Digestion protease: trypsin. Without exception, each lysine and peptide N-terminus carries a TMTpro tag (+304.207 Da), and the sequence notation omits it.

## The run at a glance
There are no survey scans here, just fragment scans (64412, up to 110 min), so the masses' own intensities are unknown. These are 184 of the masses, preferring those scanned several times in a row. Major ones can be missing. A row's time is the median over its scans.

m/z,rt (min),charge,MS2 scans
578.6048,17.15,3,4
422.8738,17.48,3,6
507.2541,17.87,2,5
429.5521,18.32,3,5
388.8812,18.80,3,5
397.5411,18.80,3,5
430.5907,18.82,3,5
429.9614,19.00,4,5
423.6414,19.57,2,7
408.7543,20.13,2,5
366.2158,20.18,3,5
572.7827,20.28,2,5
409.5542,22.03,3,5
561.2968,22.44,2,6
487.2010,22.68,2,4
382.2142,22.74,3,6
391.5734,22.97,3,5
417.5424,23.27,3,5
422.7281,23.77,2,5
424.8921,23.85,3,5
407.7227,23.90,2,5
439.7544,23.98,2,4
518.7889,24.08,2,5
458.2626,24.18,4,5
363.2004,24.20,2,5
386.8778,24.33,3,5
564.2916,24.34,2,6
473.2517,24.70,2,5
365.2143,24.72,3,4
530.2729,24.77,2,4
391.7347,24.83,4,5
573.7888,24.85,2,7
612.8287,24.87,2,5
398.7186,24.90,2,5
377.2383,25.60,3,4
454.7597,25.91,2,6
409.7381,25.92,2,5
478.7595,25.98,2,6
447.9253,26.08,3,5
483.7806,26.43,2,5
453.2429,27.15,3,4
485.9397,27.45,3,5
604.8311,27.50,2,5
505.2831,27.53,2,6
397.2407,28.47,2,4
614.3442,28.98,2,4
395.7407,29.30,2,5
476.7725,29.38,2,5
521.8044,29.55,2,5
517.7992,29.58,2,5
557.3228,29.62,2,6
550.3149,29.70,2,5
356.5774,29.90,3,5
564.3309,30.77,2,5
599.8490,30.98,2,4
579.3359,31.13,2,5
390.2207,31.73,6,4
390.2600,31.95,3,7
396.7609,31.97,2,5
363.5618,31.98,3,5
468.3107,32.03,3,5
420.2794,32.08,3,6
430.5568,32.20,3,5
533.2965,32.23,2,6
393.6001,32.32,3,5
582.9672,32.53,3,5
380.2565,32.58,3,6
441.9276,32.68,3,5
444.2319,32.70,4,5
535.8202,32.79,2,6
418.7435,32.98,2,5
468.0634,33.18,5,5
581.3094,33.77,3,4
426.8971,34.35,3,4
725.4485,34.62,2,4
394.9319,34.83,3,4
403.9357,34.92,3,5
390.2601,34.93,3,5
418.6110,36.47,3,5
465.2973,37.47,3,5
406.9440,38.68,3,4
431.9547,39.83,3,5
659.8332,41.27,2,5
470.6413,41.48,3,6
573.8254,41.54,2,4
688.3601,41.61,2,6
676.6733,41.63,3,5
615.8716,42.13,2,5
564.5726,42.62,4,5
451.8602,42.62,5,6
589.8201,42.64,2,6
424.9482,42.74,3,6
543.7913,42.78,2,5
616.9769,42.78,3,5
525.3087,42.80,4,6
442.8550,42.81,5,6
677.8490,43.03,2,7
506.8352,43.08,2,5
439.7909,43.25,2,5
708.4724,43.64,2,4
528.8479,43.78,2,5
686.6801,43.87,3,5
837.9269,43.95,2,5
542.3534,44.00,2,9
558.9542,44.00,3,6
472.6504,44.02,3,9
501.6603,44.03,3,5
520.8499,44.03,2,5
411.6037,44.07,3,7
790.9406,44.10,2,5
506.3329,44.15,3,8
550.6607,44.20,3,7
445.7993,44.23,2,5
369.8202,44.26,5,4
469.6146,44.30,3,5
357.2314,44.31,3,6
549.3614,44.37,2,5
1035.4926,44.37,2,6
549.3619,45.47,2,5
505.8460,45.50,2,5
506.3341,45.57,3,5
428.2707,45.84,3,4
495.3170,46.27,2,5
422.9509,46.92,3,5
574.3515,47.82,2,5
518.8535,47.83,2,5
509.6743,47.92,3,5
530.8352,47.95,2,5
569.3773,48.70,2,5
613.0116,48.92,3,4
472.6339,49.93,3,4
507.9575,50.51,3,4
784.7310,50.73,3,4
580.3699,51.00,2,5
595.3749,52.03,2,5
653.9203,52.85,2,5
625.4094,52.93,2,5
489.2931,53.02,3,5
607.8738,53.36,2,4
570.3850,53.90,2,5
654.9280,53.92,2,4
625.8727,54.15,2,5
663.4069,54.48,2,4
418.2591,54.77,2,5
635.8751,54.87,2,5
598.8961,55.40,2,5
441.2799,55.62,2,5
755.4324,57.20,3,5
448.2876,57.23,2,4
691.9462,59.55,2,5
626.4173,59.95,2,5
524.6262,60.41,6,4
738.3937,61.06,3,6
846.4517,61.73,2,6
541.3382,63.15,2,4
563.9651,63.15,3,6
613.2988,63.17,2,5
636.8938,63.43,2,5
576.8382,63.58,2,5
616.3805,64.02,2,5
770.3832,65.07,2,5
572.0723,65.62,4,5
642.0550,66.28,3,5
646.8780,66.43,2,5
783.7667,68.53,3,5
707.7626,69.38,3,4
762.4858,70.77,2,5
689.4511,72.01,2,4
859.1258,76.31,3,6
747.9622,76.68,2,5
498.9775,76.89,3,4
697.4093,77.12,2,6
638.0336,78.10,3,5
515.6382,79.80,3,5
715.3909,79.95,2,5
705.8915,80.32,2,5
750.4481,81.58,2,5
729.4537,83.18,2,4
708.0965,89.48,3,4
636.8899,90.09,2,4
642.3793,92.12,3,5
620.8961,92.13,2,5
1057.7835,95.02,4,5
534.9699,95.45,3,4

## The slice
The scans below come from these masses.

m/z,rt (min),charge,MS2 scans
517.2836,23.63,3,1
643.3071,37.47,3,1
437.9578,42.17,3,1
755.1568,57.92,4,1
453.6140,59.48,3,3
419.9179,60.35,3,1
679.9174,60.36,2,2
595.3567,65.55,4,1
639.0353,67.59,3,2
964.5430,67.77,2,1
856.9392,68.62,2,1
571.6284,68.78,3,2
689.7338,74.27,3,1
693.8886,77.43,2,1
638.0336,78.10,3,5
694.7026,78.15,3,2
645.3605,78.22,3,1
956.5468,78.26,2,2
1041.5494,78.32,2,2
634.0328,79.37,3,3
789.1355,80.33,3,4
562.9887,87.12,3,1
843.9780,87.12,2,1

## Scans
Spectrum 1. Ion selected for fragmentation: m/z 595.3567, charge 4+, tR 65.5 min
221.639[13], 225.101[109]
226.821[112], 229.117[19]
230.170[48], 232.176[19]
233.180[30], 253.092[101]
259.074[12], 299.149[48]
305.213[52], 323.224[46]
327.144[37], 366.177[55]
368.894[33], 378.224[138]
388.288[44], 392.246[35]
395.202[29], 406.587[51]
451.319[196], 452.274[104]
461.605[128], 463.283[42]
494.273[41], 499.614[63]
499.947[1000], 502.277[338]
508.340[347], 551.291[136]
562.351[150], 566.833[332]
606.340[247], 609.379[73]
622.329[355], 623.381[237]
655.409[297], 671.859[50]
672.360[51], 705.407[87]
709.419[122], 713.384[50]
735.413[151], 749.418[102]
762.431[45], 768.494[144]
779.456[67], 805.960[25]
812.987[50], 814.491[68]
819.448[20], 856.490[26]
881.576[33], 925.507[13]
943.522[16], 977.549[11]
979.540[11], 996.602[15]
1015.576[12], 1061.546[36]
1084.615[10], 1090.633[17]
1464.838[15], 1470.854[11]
Ion assignments: 451.32 [y1]; 508.34 [y2]; 655.41 [y3]; 768.49 [y4]; 881.58 [y5]; 996.60 [y6]; 221.64 [b1 2+]; 566.83 [b4 2+]; 378.22 [b4 3+]; 623.38 [b5 2+]; 461.61 [b6 3+]; 749.42 [b7 2+]; 499.95 [b7 3+]; 805.96 [b8 2+]; 229.12 [DI internal]; 253.09 [HD internal]; 366.18 [IHD internal]; 562.35 [EK internal]; 305.21 [whole tag]
Match: HEKEIHDILFGK
Conf.: 99%

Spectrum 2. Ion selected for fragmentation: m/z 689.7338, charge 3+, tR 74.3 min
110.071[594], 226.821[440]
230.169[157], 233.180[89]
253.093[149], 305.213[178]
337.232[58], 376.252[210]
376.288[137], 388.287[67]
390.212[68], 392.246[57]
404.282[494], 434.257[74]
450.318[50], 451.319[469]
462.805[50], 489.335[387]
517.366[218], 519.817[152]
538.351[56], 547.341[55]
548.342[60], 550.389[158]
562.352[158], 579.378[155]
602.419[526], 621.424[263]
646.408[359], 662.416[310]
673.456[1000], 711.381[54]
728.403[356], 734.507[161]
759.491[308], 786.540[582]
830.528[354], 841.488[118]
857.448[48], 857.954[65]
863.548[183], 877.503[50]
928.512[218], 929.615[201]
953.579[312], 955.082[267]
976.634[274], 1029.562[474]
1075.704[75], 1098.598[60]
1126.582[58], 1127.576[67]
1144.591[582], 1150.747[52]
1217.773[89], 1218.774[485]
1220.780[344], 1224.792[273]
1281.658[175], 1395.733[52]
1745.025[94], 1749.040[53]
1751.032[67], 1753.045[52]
Ion assignments: 390.21 [y4]; 728.40 [y8]; 841.49 [y9]; 928.51 [y10]; 1029.56 [y11]; 1144.59 [y12]; 1281.66 [y13]; 376.25 [b1]; 489.34 [b2]; 602.42 [b3]; 673.46 [b4]; 786.54 [b5]; 519.82 [b7 2+]; 711.38 [y8-NH3]; 1126.58 [y12-H2O]; 1127.58 [y12-NH3]; 253.09 [HN[Deamidated] internal]; 110.07 [imm H]; 305.21 [whole tag]
Match: AIIAIHN[Deamidated]TSLGPALGGTR
Conf.: 99%

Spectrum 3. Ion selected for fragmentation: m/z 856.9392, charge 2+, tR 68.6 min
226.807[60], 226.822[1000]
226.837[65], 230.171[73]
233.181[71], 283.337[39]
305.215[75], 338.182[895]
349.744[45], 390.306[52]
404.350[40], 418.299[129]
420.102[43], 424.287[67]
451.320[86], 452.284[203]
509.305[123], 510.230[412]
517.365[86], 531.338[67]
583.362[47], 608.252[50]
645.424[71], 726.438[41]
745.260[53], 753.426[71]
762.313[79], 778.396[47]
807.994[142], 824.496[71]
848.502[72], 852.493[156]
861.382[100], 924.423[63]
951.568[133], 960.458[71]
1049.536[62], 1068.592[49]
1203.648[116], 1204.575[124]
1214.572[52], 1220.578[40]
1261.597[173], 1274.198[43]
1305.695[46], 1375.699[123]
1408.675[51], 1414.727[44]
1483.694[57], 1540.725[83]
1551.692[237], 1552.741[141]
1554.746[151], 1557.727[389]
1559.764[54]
Ion assignments: 338.18 [y2]; 510.23 [y4]; 762.31 [y6]; 861.38 [y7]; 960.46 [y8]; 1204.58 [y10]; 1261.60 [y11]; 452.28 [b1]; 509.31 [b2]; 753.43 [b4]; 852.49 [b5]; 951.57 [b6]; 1203.65 [b8]; 1375.70 [b10]; 424.29 [a1]; 824.50 [a5]; 305.22 [whole tag]
Match: FGPFVVHDGDYR
Conf.: 99%

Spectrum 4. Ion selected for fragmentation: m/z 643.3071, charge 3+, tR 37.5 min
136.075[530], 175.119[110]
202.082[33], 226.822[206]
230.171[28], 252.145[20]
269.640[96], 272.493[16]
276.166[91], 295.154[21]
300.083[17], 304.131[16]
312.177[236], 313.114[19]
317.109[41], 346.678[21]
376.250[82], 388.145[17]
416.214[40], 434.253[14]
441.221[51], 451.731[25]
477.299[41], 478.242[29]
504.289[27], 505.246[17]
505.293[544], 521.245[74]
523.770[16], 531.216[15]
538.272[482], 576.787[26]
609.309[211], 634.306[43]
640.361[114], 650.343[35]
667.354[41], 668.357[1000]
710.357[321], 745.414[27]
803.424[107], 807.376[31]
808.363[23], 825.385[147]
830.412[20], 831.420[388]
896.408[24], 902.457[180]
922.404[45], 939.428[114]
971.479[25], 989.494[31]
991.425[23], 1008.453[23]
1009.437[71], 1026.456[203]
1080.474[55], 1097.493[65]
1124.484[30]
Ion assignments: 175.12 [y1]; 312.18 [y2]; 441.22 [y3]; 538.27 [y4]; 269.64 [y4 2+]; 609.31 [y5]; 710.36 [y6]; 825.39 [y7]; 939.43 [y8]; 1026.46 [y9]; 1097.49 [y10]; 376.25 [b1]; 505.29 [b2]; 668.36 [b3]; 831.42 [b4]; 902.46 [b5]; 989.49 [b6]; 295.15 [y2-NH3]; 521.25 [y4-NH3]; 346.68 [y6-H2O 2+]; 807.38 [y7-H2O]; 808.36 [y7-NH3]; 922.40 [y8-NH3]; 1008.45 [y9-H2O]; 1009.44 [y9-NH3]; 1080.47 [y10-NH3]; 650.34 [b3-H2O]; 971.48 [b6-H2O]; 477.30 [a2]; 640.36 [a3]; 803.42 [a4]; 202.08 [SN internal]; 317.11 [SND internal]; 388.15 [ASND internal]; 136.08 [imm Y]
Match: AEYYASNDTAPEHR
Conf.: 99%

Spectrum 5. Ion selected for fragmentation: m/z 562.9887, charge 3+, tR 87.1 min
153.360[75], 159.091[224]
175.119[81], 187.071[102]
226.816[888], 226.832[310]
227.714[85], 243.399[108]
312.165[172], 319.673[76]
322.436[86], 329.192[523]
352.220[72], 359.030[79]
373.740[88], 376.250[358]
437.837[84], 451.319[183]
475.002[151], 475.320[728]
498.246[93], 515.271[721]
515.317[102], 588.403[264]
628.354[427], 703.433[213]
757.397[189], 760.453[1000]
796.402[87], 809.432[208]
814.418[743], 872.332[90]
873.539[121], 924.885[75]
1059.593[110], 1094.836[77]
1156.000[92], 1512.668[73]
Ion assignments: 175.12 [y1]; 329.19 [y3]; 515.27 [y4]; 628.35 [y5]; 757.40 [y6]; 814.42 [y7]; 376.25 [b1]; 475.32 [b2]; 588.40 [b3]; 703.43 [b4]; 760.45 [b5]; 873.54 [b6]; 1059.59 [b8]; 312.17 [y3-NH3]; 498.25 [y4-NH3]; 796.40 [y7-H2O]; 187.07 [GE internal]; 159.09 [imm W]
Match: AVLDGLGEIWPGR
Conf.: 99%

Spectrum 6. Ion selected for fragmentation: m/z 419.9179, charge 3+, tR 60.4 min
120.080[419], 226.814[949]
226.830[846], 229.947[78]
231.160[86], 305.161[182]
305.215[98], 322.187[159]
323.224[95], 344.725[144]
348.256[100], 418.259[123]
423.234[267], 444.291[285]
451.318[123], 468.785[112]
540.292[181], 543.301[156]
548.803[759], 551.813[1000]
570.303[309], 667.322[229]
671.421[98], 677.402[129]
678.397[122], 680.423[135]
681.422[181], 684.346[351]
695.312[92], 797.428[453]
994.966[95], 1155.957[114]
Ion assignments: 322.19 [y2]; 423.23 [y3]; 570.30 [y4]; 684.35 [y5]; 797.43 [y6]; 231.16 [b1 2+]; 344.73 [b3 2+]; 418.26 [b4 2+]; 468.79 [b5 2+]; 305.16 [y2-NH3]; 667.32 [y5-NH3]; 671.42 [b3-NH3]; 120.08 [imm F]; 305.22 [whole tag]
Match: RINFTFR
Conf.: 99%

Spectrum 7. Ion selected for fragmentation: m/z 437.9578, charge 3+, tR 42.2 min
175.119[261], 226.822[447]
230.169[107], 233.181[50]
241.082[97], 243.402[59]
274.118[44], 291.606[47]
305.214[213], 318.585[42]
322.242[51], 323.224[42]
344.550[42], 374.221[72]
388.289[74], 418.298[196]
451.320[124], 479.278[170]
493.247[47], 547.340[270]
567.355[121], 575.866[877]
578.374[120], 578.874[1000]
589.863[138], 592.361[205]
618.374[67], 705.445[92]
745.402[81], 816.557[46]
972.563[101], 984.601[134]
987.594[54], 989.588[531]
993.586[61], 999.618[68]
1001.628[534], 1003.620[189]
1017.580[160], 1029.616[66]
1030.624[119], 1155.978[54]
Ion assignments: no assignments
Match: not identified

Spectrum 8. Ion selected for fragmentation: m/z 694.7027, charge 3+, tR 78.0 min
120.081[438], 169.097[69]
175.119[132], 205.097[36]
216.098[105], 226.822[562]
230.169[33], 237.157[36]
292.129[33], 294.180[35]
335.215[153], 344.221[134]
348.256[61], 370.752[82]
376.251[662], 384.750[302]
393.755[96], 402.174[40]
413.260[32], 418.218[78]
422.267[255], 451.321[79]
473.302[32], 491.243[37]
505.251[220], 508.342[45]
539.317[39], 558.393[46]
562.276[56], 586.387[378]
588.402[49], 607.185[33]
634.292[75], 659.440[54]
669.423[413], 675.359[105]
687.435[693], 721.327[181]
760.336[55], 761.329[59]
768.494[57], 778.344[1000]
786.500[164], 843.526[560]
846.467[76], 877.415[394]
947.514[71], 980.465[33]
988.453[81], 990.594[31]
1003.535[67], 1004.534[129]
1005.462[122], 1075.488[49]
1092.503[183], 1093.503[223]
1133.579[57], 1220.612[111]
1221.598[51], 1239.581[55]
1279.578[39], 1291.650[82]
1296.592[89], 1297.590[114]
Ion assignments: 175.12 [y1]; 418.22 [y3]; 505.25 [y4]; 634.29 [y5]; 721.33 [y6]; 778.34 [y7]; 877.42 [y8]; 1005.46 [y9]; 1092.50 [y10]; 1239.58 [y11]; 1296.59 [y12]; 376.25 [b1]; 473.30 [b2]; 586.39 [b3]; 687.44 [b4]; 786.50 [b5]; 843.53 [b6]; 990.59 [b7]; 760.34 [y7-H2O]; 988.45 [y9-NH3]; 1075.49 [y10-NH3]; 1279.58 [y12-NH3]; 669.42 [b4-H2O]; 768.49 [b5-H2O]; 348.26 [a1]; 558.39 [a3]; 659.44 [a4]; 205.10 [GF internal]; 216.10 [SQ internal]; 292.13 [GFS internal]; 120.08 [imm F]; 1093.50 [y10 isotope]; 1297.59 [y12 isotope]
Match: APLTVGFSQVGSESGWR
Conf.: 99%

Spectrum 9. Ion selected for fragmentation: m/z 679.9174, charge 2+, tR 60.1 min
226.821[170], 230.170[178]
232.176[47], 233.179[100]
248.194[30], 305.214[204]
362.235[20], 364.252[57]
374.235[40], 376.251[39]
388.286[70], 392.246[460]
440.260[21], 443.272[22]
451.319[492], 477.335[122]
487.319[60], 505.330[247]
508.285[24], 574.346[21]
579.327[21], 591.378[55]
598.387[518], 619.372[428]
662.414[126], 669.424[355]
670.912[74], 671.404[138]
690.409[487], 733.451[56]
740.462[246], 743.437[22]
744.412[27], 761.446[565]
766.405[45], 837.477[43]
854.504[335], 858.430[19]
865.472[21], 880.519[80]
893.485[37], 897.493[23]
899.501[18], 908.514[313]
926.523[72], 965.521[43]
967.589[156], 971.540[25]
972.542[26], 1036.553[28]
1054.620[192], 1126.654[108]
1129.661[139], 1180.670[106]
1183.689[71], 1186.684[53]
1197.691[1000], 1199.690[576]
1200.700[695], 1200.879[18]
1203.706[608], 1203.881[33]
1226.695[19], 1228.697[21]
Ion assignments: 451.32 [y1]; 598.39 [y2]; 669.42 [y3]; 740.46 [y4]; 854.50 [y5]; 967.59 [y6]; 392.25 [b1]; 505.33 [b2]; 619.37 [b3]; 690.41 [b4]; 761.45 [b5]; 908.51 [b6]; 837.48 [y5-NH3]; 487.32 [b2-H2O]; 743.44 [b5-H2O]; 364.25 [a1]; 477.34 [a2]; 591.38 [a3]; 662.41 [a4]; 733.45 [a5]; 880.52 [a6]; 670.91 [parent-H2O 2+]; 671.40 [parent-NH3 2+]; 305.21 [whole tag]
Match: SINAAFK
Conf.: 99%

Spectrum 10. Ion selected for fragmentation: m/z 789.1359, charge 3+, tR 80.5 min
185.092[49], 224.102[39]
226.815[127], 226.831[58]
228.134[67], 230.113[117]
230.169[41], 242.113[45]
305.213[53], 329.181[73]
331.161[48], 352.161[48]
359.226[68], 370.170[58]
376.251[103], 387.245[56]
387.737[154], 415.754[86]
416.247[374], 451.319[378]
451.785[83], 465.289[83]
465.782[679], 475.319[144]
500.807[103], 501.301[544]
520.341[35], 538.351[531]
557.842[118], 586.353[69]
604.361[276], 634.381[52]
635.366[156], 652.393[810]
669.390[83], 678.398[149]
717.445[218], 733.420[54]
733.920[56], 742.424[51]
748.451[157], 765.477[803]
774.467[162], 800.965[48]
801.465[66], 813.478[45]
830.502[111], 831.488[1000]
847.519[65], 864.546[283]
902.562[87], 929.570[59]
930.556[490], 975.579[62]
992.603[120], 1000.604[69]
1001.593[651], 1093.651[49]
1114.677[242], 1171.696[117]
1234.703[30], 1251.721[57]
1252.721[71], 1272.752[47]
Ion assignments: no assignments
Match: unknown

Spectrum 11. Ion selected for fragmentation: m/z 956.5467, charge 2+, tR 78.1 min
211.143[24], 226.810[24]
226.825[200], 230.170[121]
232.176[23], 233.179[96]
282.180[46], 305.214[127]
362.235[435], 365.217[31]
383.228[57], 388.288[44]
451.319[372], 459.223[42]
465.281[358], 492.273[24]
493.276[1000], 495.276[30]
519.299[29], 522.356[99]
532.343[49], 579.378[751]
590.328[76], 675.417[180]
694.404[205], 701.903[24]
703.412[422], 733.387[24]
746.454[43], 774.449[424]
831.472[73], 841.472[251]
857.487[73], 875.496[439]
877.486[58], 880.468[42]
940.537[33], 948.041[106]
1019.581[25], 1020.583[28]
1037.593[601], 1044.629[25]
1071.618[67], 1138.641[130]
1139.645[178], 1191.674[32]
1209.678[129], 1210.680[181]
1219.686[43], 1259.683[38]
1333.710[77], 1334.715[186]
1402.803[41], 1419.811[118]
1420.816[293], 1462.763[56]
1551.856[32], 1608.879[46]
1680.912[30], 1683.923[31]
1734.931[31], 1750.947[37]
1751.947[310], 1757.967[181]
Ion assignments: 451.32 [y1]; 522.36 [y2]; 579.38 [y3]; 694.40 [y4]; 841.47 [y5]; 940.54 [y6]; 1037.59 [y7]; 519.30 [y7 2+]; 1138.64 [y8]; 1209.68 [y9]; 1419.81 [y11]; 362.24 [b1]; 493.28 [b2]; 590.33 [b3]; 703.41 [b4]; 774.45 [b5]; 875.50 [b6]; 1071.62 [b8]; 1333.71 [b10]; 1019.58 [y7-H2O]; 1191.67 [y9-H2O]; 701.90 [y11-NH3 2+]; 857.49 [b6-H2O]; 465.28 [a2]; 675.42 [a4]; 746.45 [a5]; 211.14 [PI internal]; 282.18 [PIA internal]; 383.23 [PIAT internal]; 459.22 [PVFD internal]; 305.21 [whole tag]; 1020.58 [y7-H2O isotope]; 1139.65 [y8 isotope]; 1210.68 [y9 isotope]
Match: GMPIATPVFDGAK
Conf.: 99%

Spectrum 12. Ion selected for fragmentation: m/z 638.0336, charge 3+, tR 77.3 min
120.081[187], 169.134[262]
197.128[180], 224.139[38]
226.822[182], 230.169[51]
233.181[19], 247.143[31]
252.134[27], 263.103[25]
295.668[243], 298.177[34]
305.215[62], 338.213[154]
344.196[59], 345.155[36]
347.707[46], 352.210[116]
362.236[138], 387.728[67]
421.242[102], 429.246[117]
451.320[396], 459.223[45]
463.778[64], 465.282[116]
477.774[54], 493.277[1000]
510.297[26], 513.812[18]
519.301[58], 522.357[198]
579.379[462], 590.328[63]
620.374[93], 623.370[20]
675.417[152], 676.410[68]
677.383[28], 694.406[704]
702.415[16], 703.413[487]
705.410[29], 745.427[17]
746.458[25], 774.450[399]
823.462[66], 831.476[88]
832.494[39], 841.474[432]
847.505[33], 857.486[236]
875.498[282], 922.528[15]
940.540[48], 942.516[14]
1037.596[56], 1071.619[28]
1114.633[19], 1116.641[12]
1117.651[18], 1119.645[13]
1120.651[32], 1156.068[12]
Same neutral mass as scan 11, at another charge. Recurring here: scan 11's y1, y2, y3, y4, y5, y6, y7 and y7 2+.
Ion assignments: 451.32 [y1]; 522.36 [y2]; 579.38 [y3]; 694.41 [y4]; 347.71 [y4 2+]; 841.47 [y5]; 421.24 [y5 2+]; 940.54 [y6]; 1037.60 [y7]; 519.30 [y7 2+]; 362.24 [b1]; 493.28 [b2]; 590.33 [b3]; 703.41 [b4]; 774.45 [b5]; 875.50 [b6]; 1071.62 [b8]; 677.38 [y4-NH3]; 823.46 [y5-H2O]; 922.53 [y6-H2O]; 510.30 [y7-H2O 2+]; 857.49 [b6-H2O]; 465.28 [a2]; 675.42 [a4]; 746.46 [a5]; 847.51 [a6]; 169.13 [PV-CO internal]; 197.13 [PV internal]; 247.14 [VF internal]; 263.10 [FD internal]; 298.18 [TPV internal]; 344.20 [PVF internal]; 459.22 [PVFD internal]; 120.08 [imm F]; 305.22 [whole tag]
Match: GMPIATPVFDGAK
Conf.: 99%

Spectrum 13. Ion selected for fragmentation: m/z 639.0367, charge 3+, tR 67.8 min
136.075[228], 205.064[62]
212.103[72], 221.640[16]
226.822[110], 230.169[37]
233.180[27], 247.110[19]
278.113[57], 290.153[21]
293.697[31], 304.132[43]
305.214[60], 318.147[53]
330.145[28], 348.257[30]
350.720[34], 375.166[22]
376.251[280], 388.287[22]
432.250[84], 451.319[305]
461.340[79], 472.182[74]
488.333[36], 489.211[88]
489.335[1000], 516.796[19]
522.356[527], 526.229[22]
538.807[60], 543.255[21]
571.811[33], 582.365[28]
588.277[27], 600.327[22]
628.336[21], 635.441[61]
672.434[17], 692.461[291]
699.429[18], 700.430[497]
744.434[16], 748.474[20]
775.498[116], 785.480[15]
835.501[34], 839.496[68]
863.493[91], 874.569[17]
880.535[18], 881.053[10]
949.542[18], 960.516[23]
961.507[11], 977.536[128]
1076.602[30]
Ion assignments: 451.32 [y1]; 522.36 [y2]; 635.44 [y3]; 692.46 [y4]; 839.50 [y5]; 376.25 [b1]; 489.34 [b2]; 700.43 [b4]; 863.49 [b5]; 977.54 [b6]; 1076.60 [b7]; 775.50 [y5-CH4SO]; 874.57 [y6-CH4SO]; 960.52 [b6-NH3]; 348.26 [a1]; 461.34 [a2]; 672.43 [a4]; 835.50 [a5]; 949.54 [a6]; 205.06 [M[Oxidation]G internal]; 212.10 [PN internal]; 247.11 [VM[Oxidation] internal]; 278.11 [NY internal]; 304.13 [VM[Oxidation]G internal]; 318.15 [M[Oxidation]GL internal]; 375.17 [PNY internal]; 489.21 [PNYN internal]; 588.28 [PNYNV internal]; 136.08 [imm Y]; 305.21 [whole tag]
Match: AIPNYNVM[Oxidation]GLAK
Conf.: 99%

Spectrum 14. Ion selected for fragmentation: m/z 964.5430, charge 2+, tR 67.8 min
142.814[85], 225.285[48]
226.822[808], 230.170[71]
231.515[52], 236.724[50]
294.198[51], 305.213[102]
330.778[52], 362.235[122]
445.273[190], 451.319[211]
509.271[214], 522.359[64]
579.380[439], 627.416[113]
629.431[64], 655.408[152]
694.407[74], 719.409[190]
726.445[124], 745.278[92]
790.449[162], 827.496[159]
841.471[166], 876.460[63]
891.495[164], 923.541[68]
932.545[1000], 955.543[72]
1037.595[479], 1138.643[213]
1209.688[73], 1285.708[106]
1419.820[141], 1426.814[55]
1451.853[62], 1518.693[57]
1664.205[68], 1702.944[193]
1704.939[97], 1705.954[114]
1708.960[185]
Relative to scan 12, this peptide measures about 15.99 Da heavier. The peaks in common include scan 12's b1, y1, y2, y3, y4, y5 and y7. Shifted by that mass: that scan's b2 to 509.27, b4 to 719.41, b5 to 790.45, b6 to 891.50.
Ion assignments: 451.32 [y1]; 522.36 [y2]; 579.38 [y3]; 694.41 [y4]; 841.47 [y5]; 1037.60 [y7]; 1138.64 [y8]; 1209.69 [y9]; 1419.82 [y11]; 362.24 [b1]; 509.27 [b2]; 719.41 [b4]; 790.45 [b5]; 891.50 [b6]; 445.27 [b2-CH4SO]; 655.41 [b4-CH4SO]; 726.45 [b5-CH4SO]; 827.50 [b6-CH4SO]; 1285.71 [b10-CH4SO]; 932.55 [parent-CH4SO 2+]; 955.54 [parent-H2O 2+]; 305.21 [whole tag]
Match: GM[Oxidation]PIATPVFDGAK
Conf.: 99%

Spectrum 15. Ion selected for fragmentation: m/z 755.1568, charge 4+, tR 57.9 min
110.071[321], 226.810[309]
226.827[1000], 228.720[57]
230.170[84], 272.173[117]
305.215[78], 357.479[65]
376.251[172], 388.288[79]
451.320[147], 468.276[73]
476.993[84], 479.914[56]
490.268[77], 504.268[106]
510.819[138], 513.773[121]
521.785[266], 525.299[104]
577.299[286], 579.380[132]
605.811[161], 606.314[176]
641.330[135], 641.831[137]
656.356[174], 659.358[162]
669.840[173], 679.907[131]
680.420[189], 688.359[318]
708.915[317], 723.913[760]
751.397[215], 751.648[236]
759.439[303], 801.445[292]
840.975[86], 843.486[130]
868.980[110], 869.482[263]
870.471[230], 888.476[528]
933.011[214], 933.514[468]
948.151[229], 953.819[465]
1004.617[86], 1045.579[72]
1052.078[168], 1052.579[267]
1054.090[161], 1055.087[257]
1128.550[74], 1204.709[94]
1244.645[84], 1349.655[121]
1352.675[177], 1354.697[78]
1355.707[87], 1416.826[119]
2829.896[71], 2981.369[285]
Ion assignments: 272.17 [y2]; 1004.62 [y6]; 679.91 [y10 2+]; 868.98 [y14 2+]; 933.01 [y16 2+]; 468.28 [b1]; 525.30 [b2]; 688.36 [b3]; 801.45 [b4]; 888.48 [b5]; 577.30 [b7 2+]; 605.81 [b8 2+]; 641.33 [b9 2+]; 669.84 [b10 2+]; 870.47 [b5-H2O]; 504.27 [b6-H2O 2+]; 110.07 [imm H]; 305.22 [whole tag]; 606.31 [b8 2+ isotope]; 641.83 [b9 2+ isotope]; 933.51 [y16 2+ isotope]
Match: YGYLSHQGAGYTGPGSLTAQKPR
Conf.: 99%

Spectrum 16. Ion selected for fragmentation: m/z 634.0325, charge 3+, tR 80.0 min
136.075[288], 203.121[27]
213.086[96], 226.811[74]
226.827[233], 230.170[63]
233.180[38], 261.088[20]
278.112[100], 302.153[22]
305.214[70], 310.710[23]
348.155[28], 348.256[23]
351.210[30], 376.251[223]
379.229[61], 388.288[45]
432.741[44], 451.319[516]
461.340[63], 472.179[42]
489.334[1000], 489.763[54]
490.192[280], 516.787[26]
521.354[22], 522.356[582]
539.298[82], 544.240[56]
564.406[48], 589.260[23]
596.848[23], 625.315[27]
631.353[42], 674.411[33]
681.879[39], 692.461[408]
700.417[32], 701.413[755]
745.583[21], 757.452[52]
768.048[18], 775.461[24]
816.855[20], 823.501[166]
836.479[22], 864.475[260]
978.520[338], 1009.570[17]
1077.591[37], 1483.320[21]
Compared with scan 13, this peptide measures about 15.01 Da lighter. The peaks in common include scan 13's b1, b2, y1, y2 and y4.
Ion assignments: 451.32 [y1]; 522.36 [y2]; 692.46 [y4]; 823.50 [y5]; 376.25 [b1]; 489.33 [b2]; 701.41 [b4]; 864.48 [b5]; 978.52 [b6]; 1077.59 [b7]; 348.26 [a1]; 461.34 [a2]; 836.48 [a5]; 213.09 [PN[Deamidated] internal]; 278.11 [YN internal]; 302.15 [MGL internal]; 490.19 [PN[Deamidated]YN internal]; 589.26 [PN[Deamidated]YNV internal]; 136.08 [imm Y]; 305.21 [whole tag]
Match: AIPN[Deamidated]YNVMGLAK
Conf.: 98%

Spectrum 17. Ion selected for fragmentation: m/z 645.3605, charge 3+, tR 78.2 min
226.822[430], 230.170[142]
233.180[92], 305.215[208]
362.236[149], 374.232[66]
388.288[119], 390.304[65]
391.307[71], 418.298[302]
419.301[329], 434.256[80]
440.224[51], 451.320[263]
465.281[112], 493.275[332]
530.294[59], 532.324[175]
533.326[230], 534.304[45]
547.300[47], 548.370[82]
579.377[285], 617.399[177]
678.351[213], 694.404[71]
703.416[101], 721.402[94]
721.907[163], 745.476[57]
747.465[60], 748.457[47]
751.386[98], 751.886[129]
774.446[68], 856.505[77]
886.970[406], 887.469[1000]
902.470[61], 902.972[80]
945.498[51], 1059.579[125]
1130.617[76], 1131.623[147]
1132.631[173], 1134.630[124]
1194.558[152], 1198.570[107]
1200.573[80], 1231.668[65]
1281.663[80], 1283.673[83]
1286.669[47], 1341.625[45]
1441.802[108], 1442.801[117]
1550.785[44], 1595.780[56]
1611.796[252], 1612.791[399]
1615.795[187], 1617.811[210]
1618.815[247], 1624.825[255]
Relative to scan 12, the neutral mass is about 21.98 Da heavier. Shared peaks include scan 12's b1, b2, b4, b5, y1 and y3. Shifted by that mass, divided by the ion's charge: that scan's y7 to 1059.58, y7 2+ to 530.29.
Ion assignments: 451.32 [y1]; 579.38 [y3]; 1059.58 [y7]; 530.29 [y7 2+]; 1231.67 [y9]; 1441.80 [y11]; 721.40 [y11 2+]; 362.24 [b1]; 493.28 [b2]; 703.42 [b4]; 774.45 [b5]; 945.50 [y6-NH3]; 465.28 [a2]; 305.22 [whole tag]; 721.91 [y11 2+ isotope]; 1442.80 [y11 isotope]
Match: GMPIATPVFDGAK + a sodium ion in place of a proton (+21.982 Da) (site open)
Conf.: 90%

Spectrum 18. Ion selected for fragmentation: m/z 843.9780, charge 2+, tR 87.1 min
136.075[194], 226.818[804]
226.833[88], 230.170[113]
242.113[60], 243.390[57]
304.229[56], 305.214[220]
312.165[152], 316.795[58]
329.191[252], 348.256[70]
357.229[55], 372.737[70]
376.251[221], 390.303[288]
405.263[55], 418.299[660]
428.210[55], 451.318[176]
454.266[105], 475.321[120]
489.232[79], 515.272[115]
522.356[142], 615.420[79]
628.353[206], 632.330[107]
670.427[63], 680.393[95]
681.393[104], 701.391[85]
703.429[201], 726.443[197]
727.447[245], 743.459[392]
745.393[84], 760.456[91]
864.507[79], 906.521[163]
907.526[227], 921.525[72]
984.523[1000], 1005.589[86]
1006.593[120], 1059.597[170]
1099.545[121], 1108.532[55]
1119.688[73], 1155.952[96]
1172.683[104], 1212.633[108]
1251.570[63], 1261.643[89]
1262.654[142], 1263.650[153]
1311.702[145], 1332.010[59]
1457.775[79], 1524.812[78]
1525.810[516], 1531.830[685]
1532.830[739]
Same neutral mass as scan 5, in a different charge state and at about the same time. Recurring here: scan 5's b1, b2, b4, b5, b8, y3, y4 and y5.
Ion assignments: 329.19 [y3]; 515.27 [y4]; 628.35 [y5]; 984.52 [y9]; 1099.55 [y10]; 1212.63 [y11]; 1311.70 [y12]; 376.25 [b1]; 475.32 [b2]; 703.43 [b4]; 760.46 [b5]; 1059.60 [b8]; 1172.68 [b9]; 312.17 [y3-NH3]; 348.26 [a1]; 305.21 [whole tag]
Match: AVLDGLGEIWPGR
Conf.: 99%
Further peaks fit a co-eluting peptide: IPVEYVLFPDEGHGFAK [z=3] - 451.32 [y1]; 522.36 [y2]; 726.44 [y4]; 743.46 [b4]; 906.52 [b5]; 1005.59 [b6]; 1261.64 [y9]

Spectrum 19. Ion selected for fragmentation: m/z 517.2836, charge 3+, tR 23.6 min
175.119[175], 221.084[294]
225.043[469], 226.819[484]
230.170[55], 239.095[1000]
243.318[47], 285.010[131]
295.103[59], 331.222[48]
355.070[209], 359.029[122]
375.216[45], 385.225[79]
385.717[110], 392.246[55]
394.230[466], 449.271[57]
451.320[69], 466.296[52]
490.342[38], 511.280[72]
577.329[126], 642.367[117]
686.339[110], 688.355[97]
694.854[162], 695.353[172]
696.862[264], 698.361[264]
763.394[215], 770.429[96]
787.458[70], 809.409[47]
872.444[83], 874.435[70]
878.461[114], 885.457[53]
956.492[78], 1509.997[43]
Ion assignments: 175.12 [y1]; 331.22 [y2]; 787.46 [y6]; 394.23 [y6 2+]; 392.25 [b1]; 449.27 [b2]; 577.33 [b3]; 763.39 [b5]; 642.37 [y5-NH3]; 770.43 [y6-NH3]; 385.23 [y6-H2O 2+]; 385.72 [y6-NH3 2+]; 885.46 [y7-NH3]; 956.49 [y8-NH3]; 874.44 [b6-NH3]; 511.28 [parent-H2O 3+]
Match: SGQADQSQIRR
Conf.: 99%

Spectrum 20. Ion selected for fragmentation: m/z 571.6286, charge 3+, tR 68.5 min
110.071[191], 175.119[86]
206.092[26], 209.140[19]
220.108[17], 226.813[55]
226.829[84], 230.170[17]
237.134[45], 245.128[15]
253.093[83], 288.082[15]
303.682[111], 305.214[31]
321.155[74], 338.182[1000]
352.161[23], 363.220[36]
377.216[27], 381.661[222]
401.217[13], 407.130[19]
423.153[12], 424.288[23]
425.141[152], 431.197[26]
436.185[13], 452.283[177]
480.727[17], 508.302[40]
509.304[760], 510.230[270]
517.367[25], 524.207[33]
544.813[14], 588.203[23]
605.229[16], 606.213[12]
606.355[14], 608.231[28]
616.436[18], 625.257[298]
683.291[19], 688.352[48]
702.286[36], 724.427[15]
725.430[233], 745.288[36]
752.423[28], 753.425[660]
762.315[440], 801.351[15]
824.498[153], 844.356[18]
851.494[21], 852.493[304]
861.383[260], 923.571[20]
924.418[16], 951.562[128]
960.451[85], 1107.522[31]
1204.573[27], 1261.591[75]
Same neutral mass as scan 3, at another charge and at about the same time. The peaks in common include that scan's b6, y2, y4, y6, y7, y8, y10 and y11.
Ion assignments: 175.12 [y1]; 338.18 [y2]; 510.23 [y4]; 625.26 [y5]; 762.32 [y6]; 381.66 [y6 2+]; 861.38 [y7]; 431.20 [y7 2+]; 960.45 [y8]; 480.73 [y8 2+]; 1107.52 [y9]; 1204.57 [y10]; 1261.59 [y11]; 452.28 [b1]; 509.30 [b2]; 606.36 [b3]; 753.43 [b4]; 852.49 [b5]; 951.56 [b6]; 544.81 [b7 2+]; 688.35 [b10 2+]; 321.16 [y2-NH3]; 436.19 [y3-NH3]; 608.23 [y5-NH3]; 745.29 [y6-NH3]; 844.36 [y7-NH3]; 424.29 [a1]; 725.43 [a4]; 824.50 [a5]; 923.57 [a6]; 209.14 [VH-CO internal]; 237.13 [VH internal]; 245.13 [PF internal]; 253.09 [HD internal]; 288.08 [DGD internal]; 352.16 [VHD internal]; 401.22 [GPFV internal]; 425.14 [HDGD internal]; 110.07 [imm H]; 305.21 [whole tag]
Match: FGPFVVHDGDYR
Conf.: 99%

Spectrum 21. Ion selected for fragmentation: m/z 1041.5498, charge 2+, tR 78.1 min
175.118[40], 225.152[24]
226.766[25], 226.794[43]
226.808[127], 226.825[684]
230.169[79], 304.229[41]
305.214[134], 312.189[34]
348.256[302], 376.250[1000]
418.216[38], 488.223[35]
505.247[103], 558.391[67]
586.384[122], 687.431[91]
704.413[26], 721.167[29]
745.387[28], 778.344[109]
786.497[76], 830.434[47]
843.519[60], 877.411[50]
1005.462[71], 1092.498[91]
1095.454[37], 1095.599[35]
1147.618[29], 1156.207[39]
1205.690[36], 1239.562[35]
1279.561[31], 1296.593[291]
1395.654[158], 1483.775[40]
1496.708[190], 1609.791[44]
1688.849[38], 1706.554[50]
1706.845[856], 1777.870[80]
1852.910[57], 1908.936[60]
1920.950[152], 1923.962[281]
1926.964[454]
Same neutral mass as scan 8, in a different charge state and at about the same time. The peaks in common include that scan's y3, y4, y7, y8, y9, y10, y11 and y12.
Ion assignments: 175.12 [y1]; 418.22 [y3]; 505.25 [y4]; 778.34 [y7]; 877.41 [y8]; 1005.46 [y9]; 1092.50 [y10]; 1239.56 [y11]; 1296.59 [y12]; 1395.65 [y13]; 1496.71 [y14]; 1609.79 [y15]; 1706.85 [y16]; 376.25 [b1]; 586.38 [b3]; 687.43 [b4]; 786.50 [b5]; 843.52 [b6]; 1205.69 [b9]; 488.22 [y4-NH3]; 1279.56 [y12-NH3]; 348.26 [a1]; 558.39 [a3]; 312.19 [PLT internal]; 305.21 [whole tag]
Match: APLTVGFSQVGSESGWR
Conf.: 99%

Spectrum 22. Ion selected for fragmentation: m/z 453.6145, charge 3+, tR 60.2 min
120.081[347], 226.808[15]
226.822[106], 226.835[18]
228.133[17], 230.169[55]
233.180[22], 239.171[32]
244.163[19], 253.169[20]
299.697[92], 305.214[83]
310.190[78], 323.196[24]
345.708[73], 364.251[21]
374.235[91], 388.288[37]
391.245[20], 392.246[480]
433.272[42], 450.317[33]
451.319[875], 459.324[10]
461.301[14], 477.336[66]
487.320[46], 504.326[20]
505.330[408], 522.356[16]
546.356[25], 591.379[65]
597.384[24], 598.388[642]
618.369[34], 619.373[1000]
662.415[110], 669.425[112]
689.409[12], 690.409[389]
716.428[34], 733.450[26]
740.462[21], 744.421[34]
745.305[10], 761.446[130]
Same neutral mass as scan 9, at another charge and at about the same time. Shared peaks include scan 9's b2, b3, b4, b5, y1, y2, y3 and y4.
Ion assignments: 451.32 [y1]; 598.39 [y2]; 299.70 [y2 2+]; 669.43 [y3]; 740.46 [y4]; 392.25 [b1]; 505.33 [b2]; 619.37 [b3]; 690.41 [b4]; 761.45 [b5]; 487.32 [b2-H2O]; 744.42 [b5-NH3]; 364.25 [a1]; 477.34 [a2]; 591.38 [a3]; 662.42 [a4]; 733.45 [a5]; 228.13 [IN internal]; 120.08 [imm F]; 305.21 [whole tag]
Match: SINAAFK
Conf.: 99%

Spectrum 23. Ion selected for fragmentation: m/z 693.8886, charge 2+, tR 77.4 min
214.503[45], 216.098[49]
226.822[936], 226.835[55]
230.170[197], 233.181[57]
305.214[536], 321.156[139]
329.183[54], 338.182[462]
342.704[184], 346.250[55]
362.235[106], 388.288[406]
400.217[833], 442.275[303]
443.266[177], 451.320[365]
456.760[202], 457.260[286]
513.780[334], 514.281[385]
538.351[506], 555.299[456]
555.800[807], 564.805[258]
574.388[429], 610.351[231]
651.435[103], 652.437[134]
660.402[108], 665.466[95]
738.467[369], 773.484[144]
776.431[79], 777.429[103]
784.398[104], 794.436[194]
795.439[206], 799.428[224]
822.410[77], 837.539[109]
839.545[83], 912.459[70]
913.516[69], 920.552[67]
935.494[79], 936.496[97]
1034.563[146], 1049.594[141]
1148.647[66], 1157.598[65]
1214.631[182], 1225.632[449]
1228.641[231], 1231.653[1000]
Ion assignments: 338.18 [y2]; 784.40 [y6]; 912.46 [y7]; 362.24 [b1]; 660.40 [b4]; 773.48 [b5]; 920.55 [b6]; 1049.59 [b7]; 321.16 [y2-NH3]; 305.21 [whole tag]
Match: GIQGLFEYR
Conf.: 90%
Further peaks fit a co-eluting peptide: HLEDLNTLVSLSK [z=3] - 451.32 [y1]; 538.35 [y2]; 651.44 [y3]; 738.47 [y4]; 799.43 [b4]; 837.54 [y5]

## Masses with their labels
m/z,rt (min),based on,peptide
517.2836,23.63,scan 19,SGQADQSQIRR
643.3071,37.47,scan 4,AEYYASNDTAPEHR
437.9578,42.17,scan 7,unlabelled
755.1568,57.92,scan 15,YGYLSHQGAGYTGPGSLTAQKPR
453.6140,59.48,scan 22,SINAAFK
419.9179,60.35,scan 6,RINFTFR
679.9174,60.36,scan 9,SINAAFK
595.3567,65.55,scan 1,HEKEIHDILFGK
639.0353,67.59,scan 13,AIPNYNVM[Oxidation]GLAK
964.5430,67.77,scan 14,GM[Oxidation]PIATPVFDGAK
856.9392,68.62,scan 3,FGPFVVHDGDYR
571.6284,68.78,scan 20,FGPFVVHDGDYR
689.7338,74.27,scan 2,AIIAIHN[Deamidated]TSLGPALGGTR
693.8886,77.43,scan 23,GIQGLFEYR
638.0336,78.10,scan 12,GMPIATPVFDGAK
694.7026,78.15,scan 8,APLTVGFSQVGSESGWR
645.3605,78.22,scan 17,"GMPIATPVFDGAK and a sodium ion in place of a proton (+21.982 Da), position not fixed by the fragments"
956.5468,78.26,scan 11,GMPIATPVFDGAK
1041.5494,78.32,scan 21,APLTVGFSQVGSESGWR
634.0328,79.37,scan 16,AIPN[Deamidated]YNVMGLAK
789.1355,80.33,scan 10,unlabelled
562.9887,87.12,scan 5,AVLDGLGEIWPGR
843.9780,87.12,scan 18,AVLDGLGEIWPGR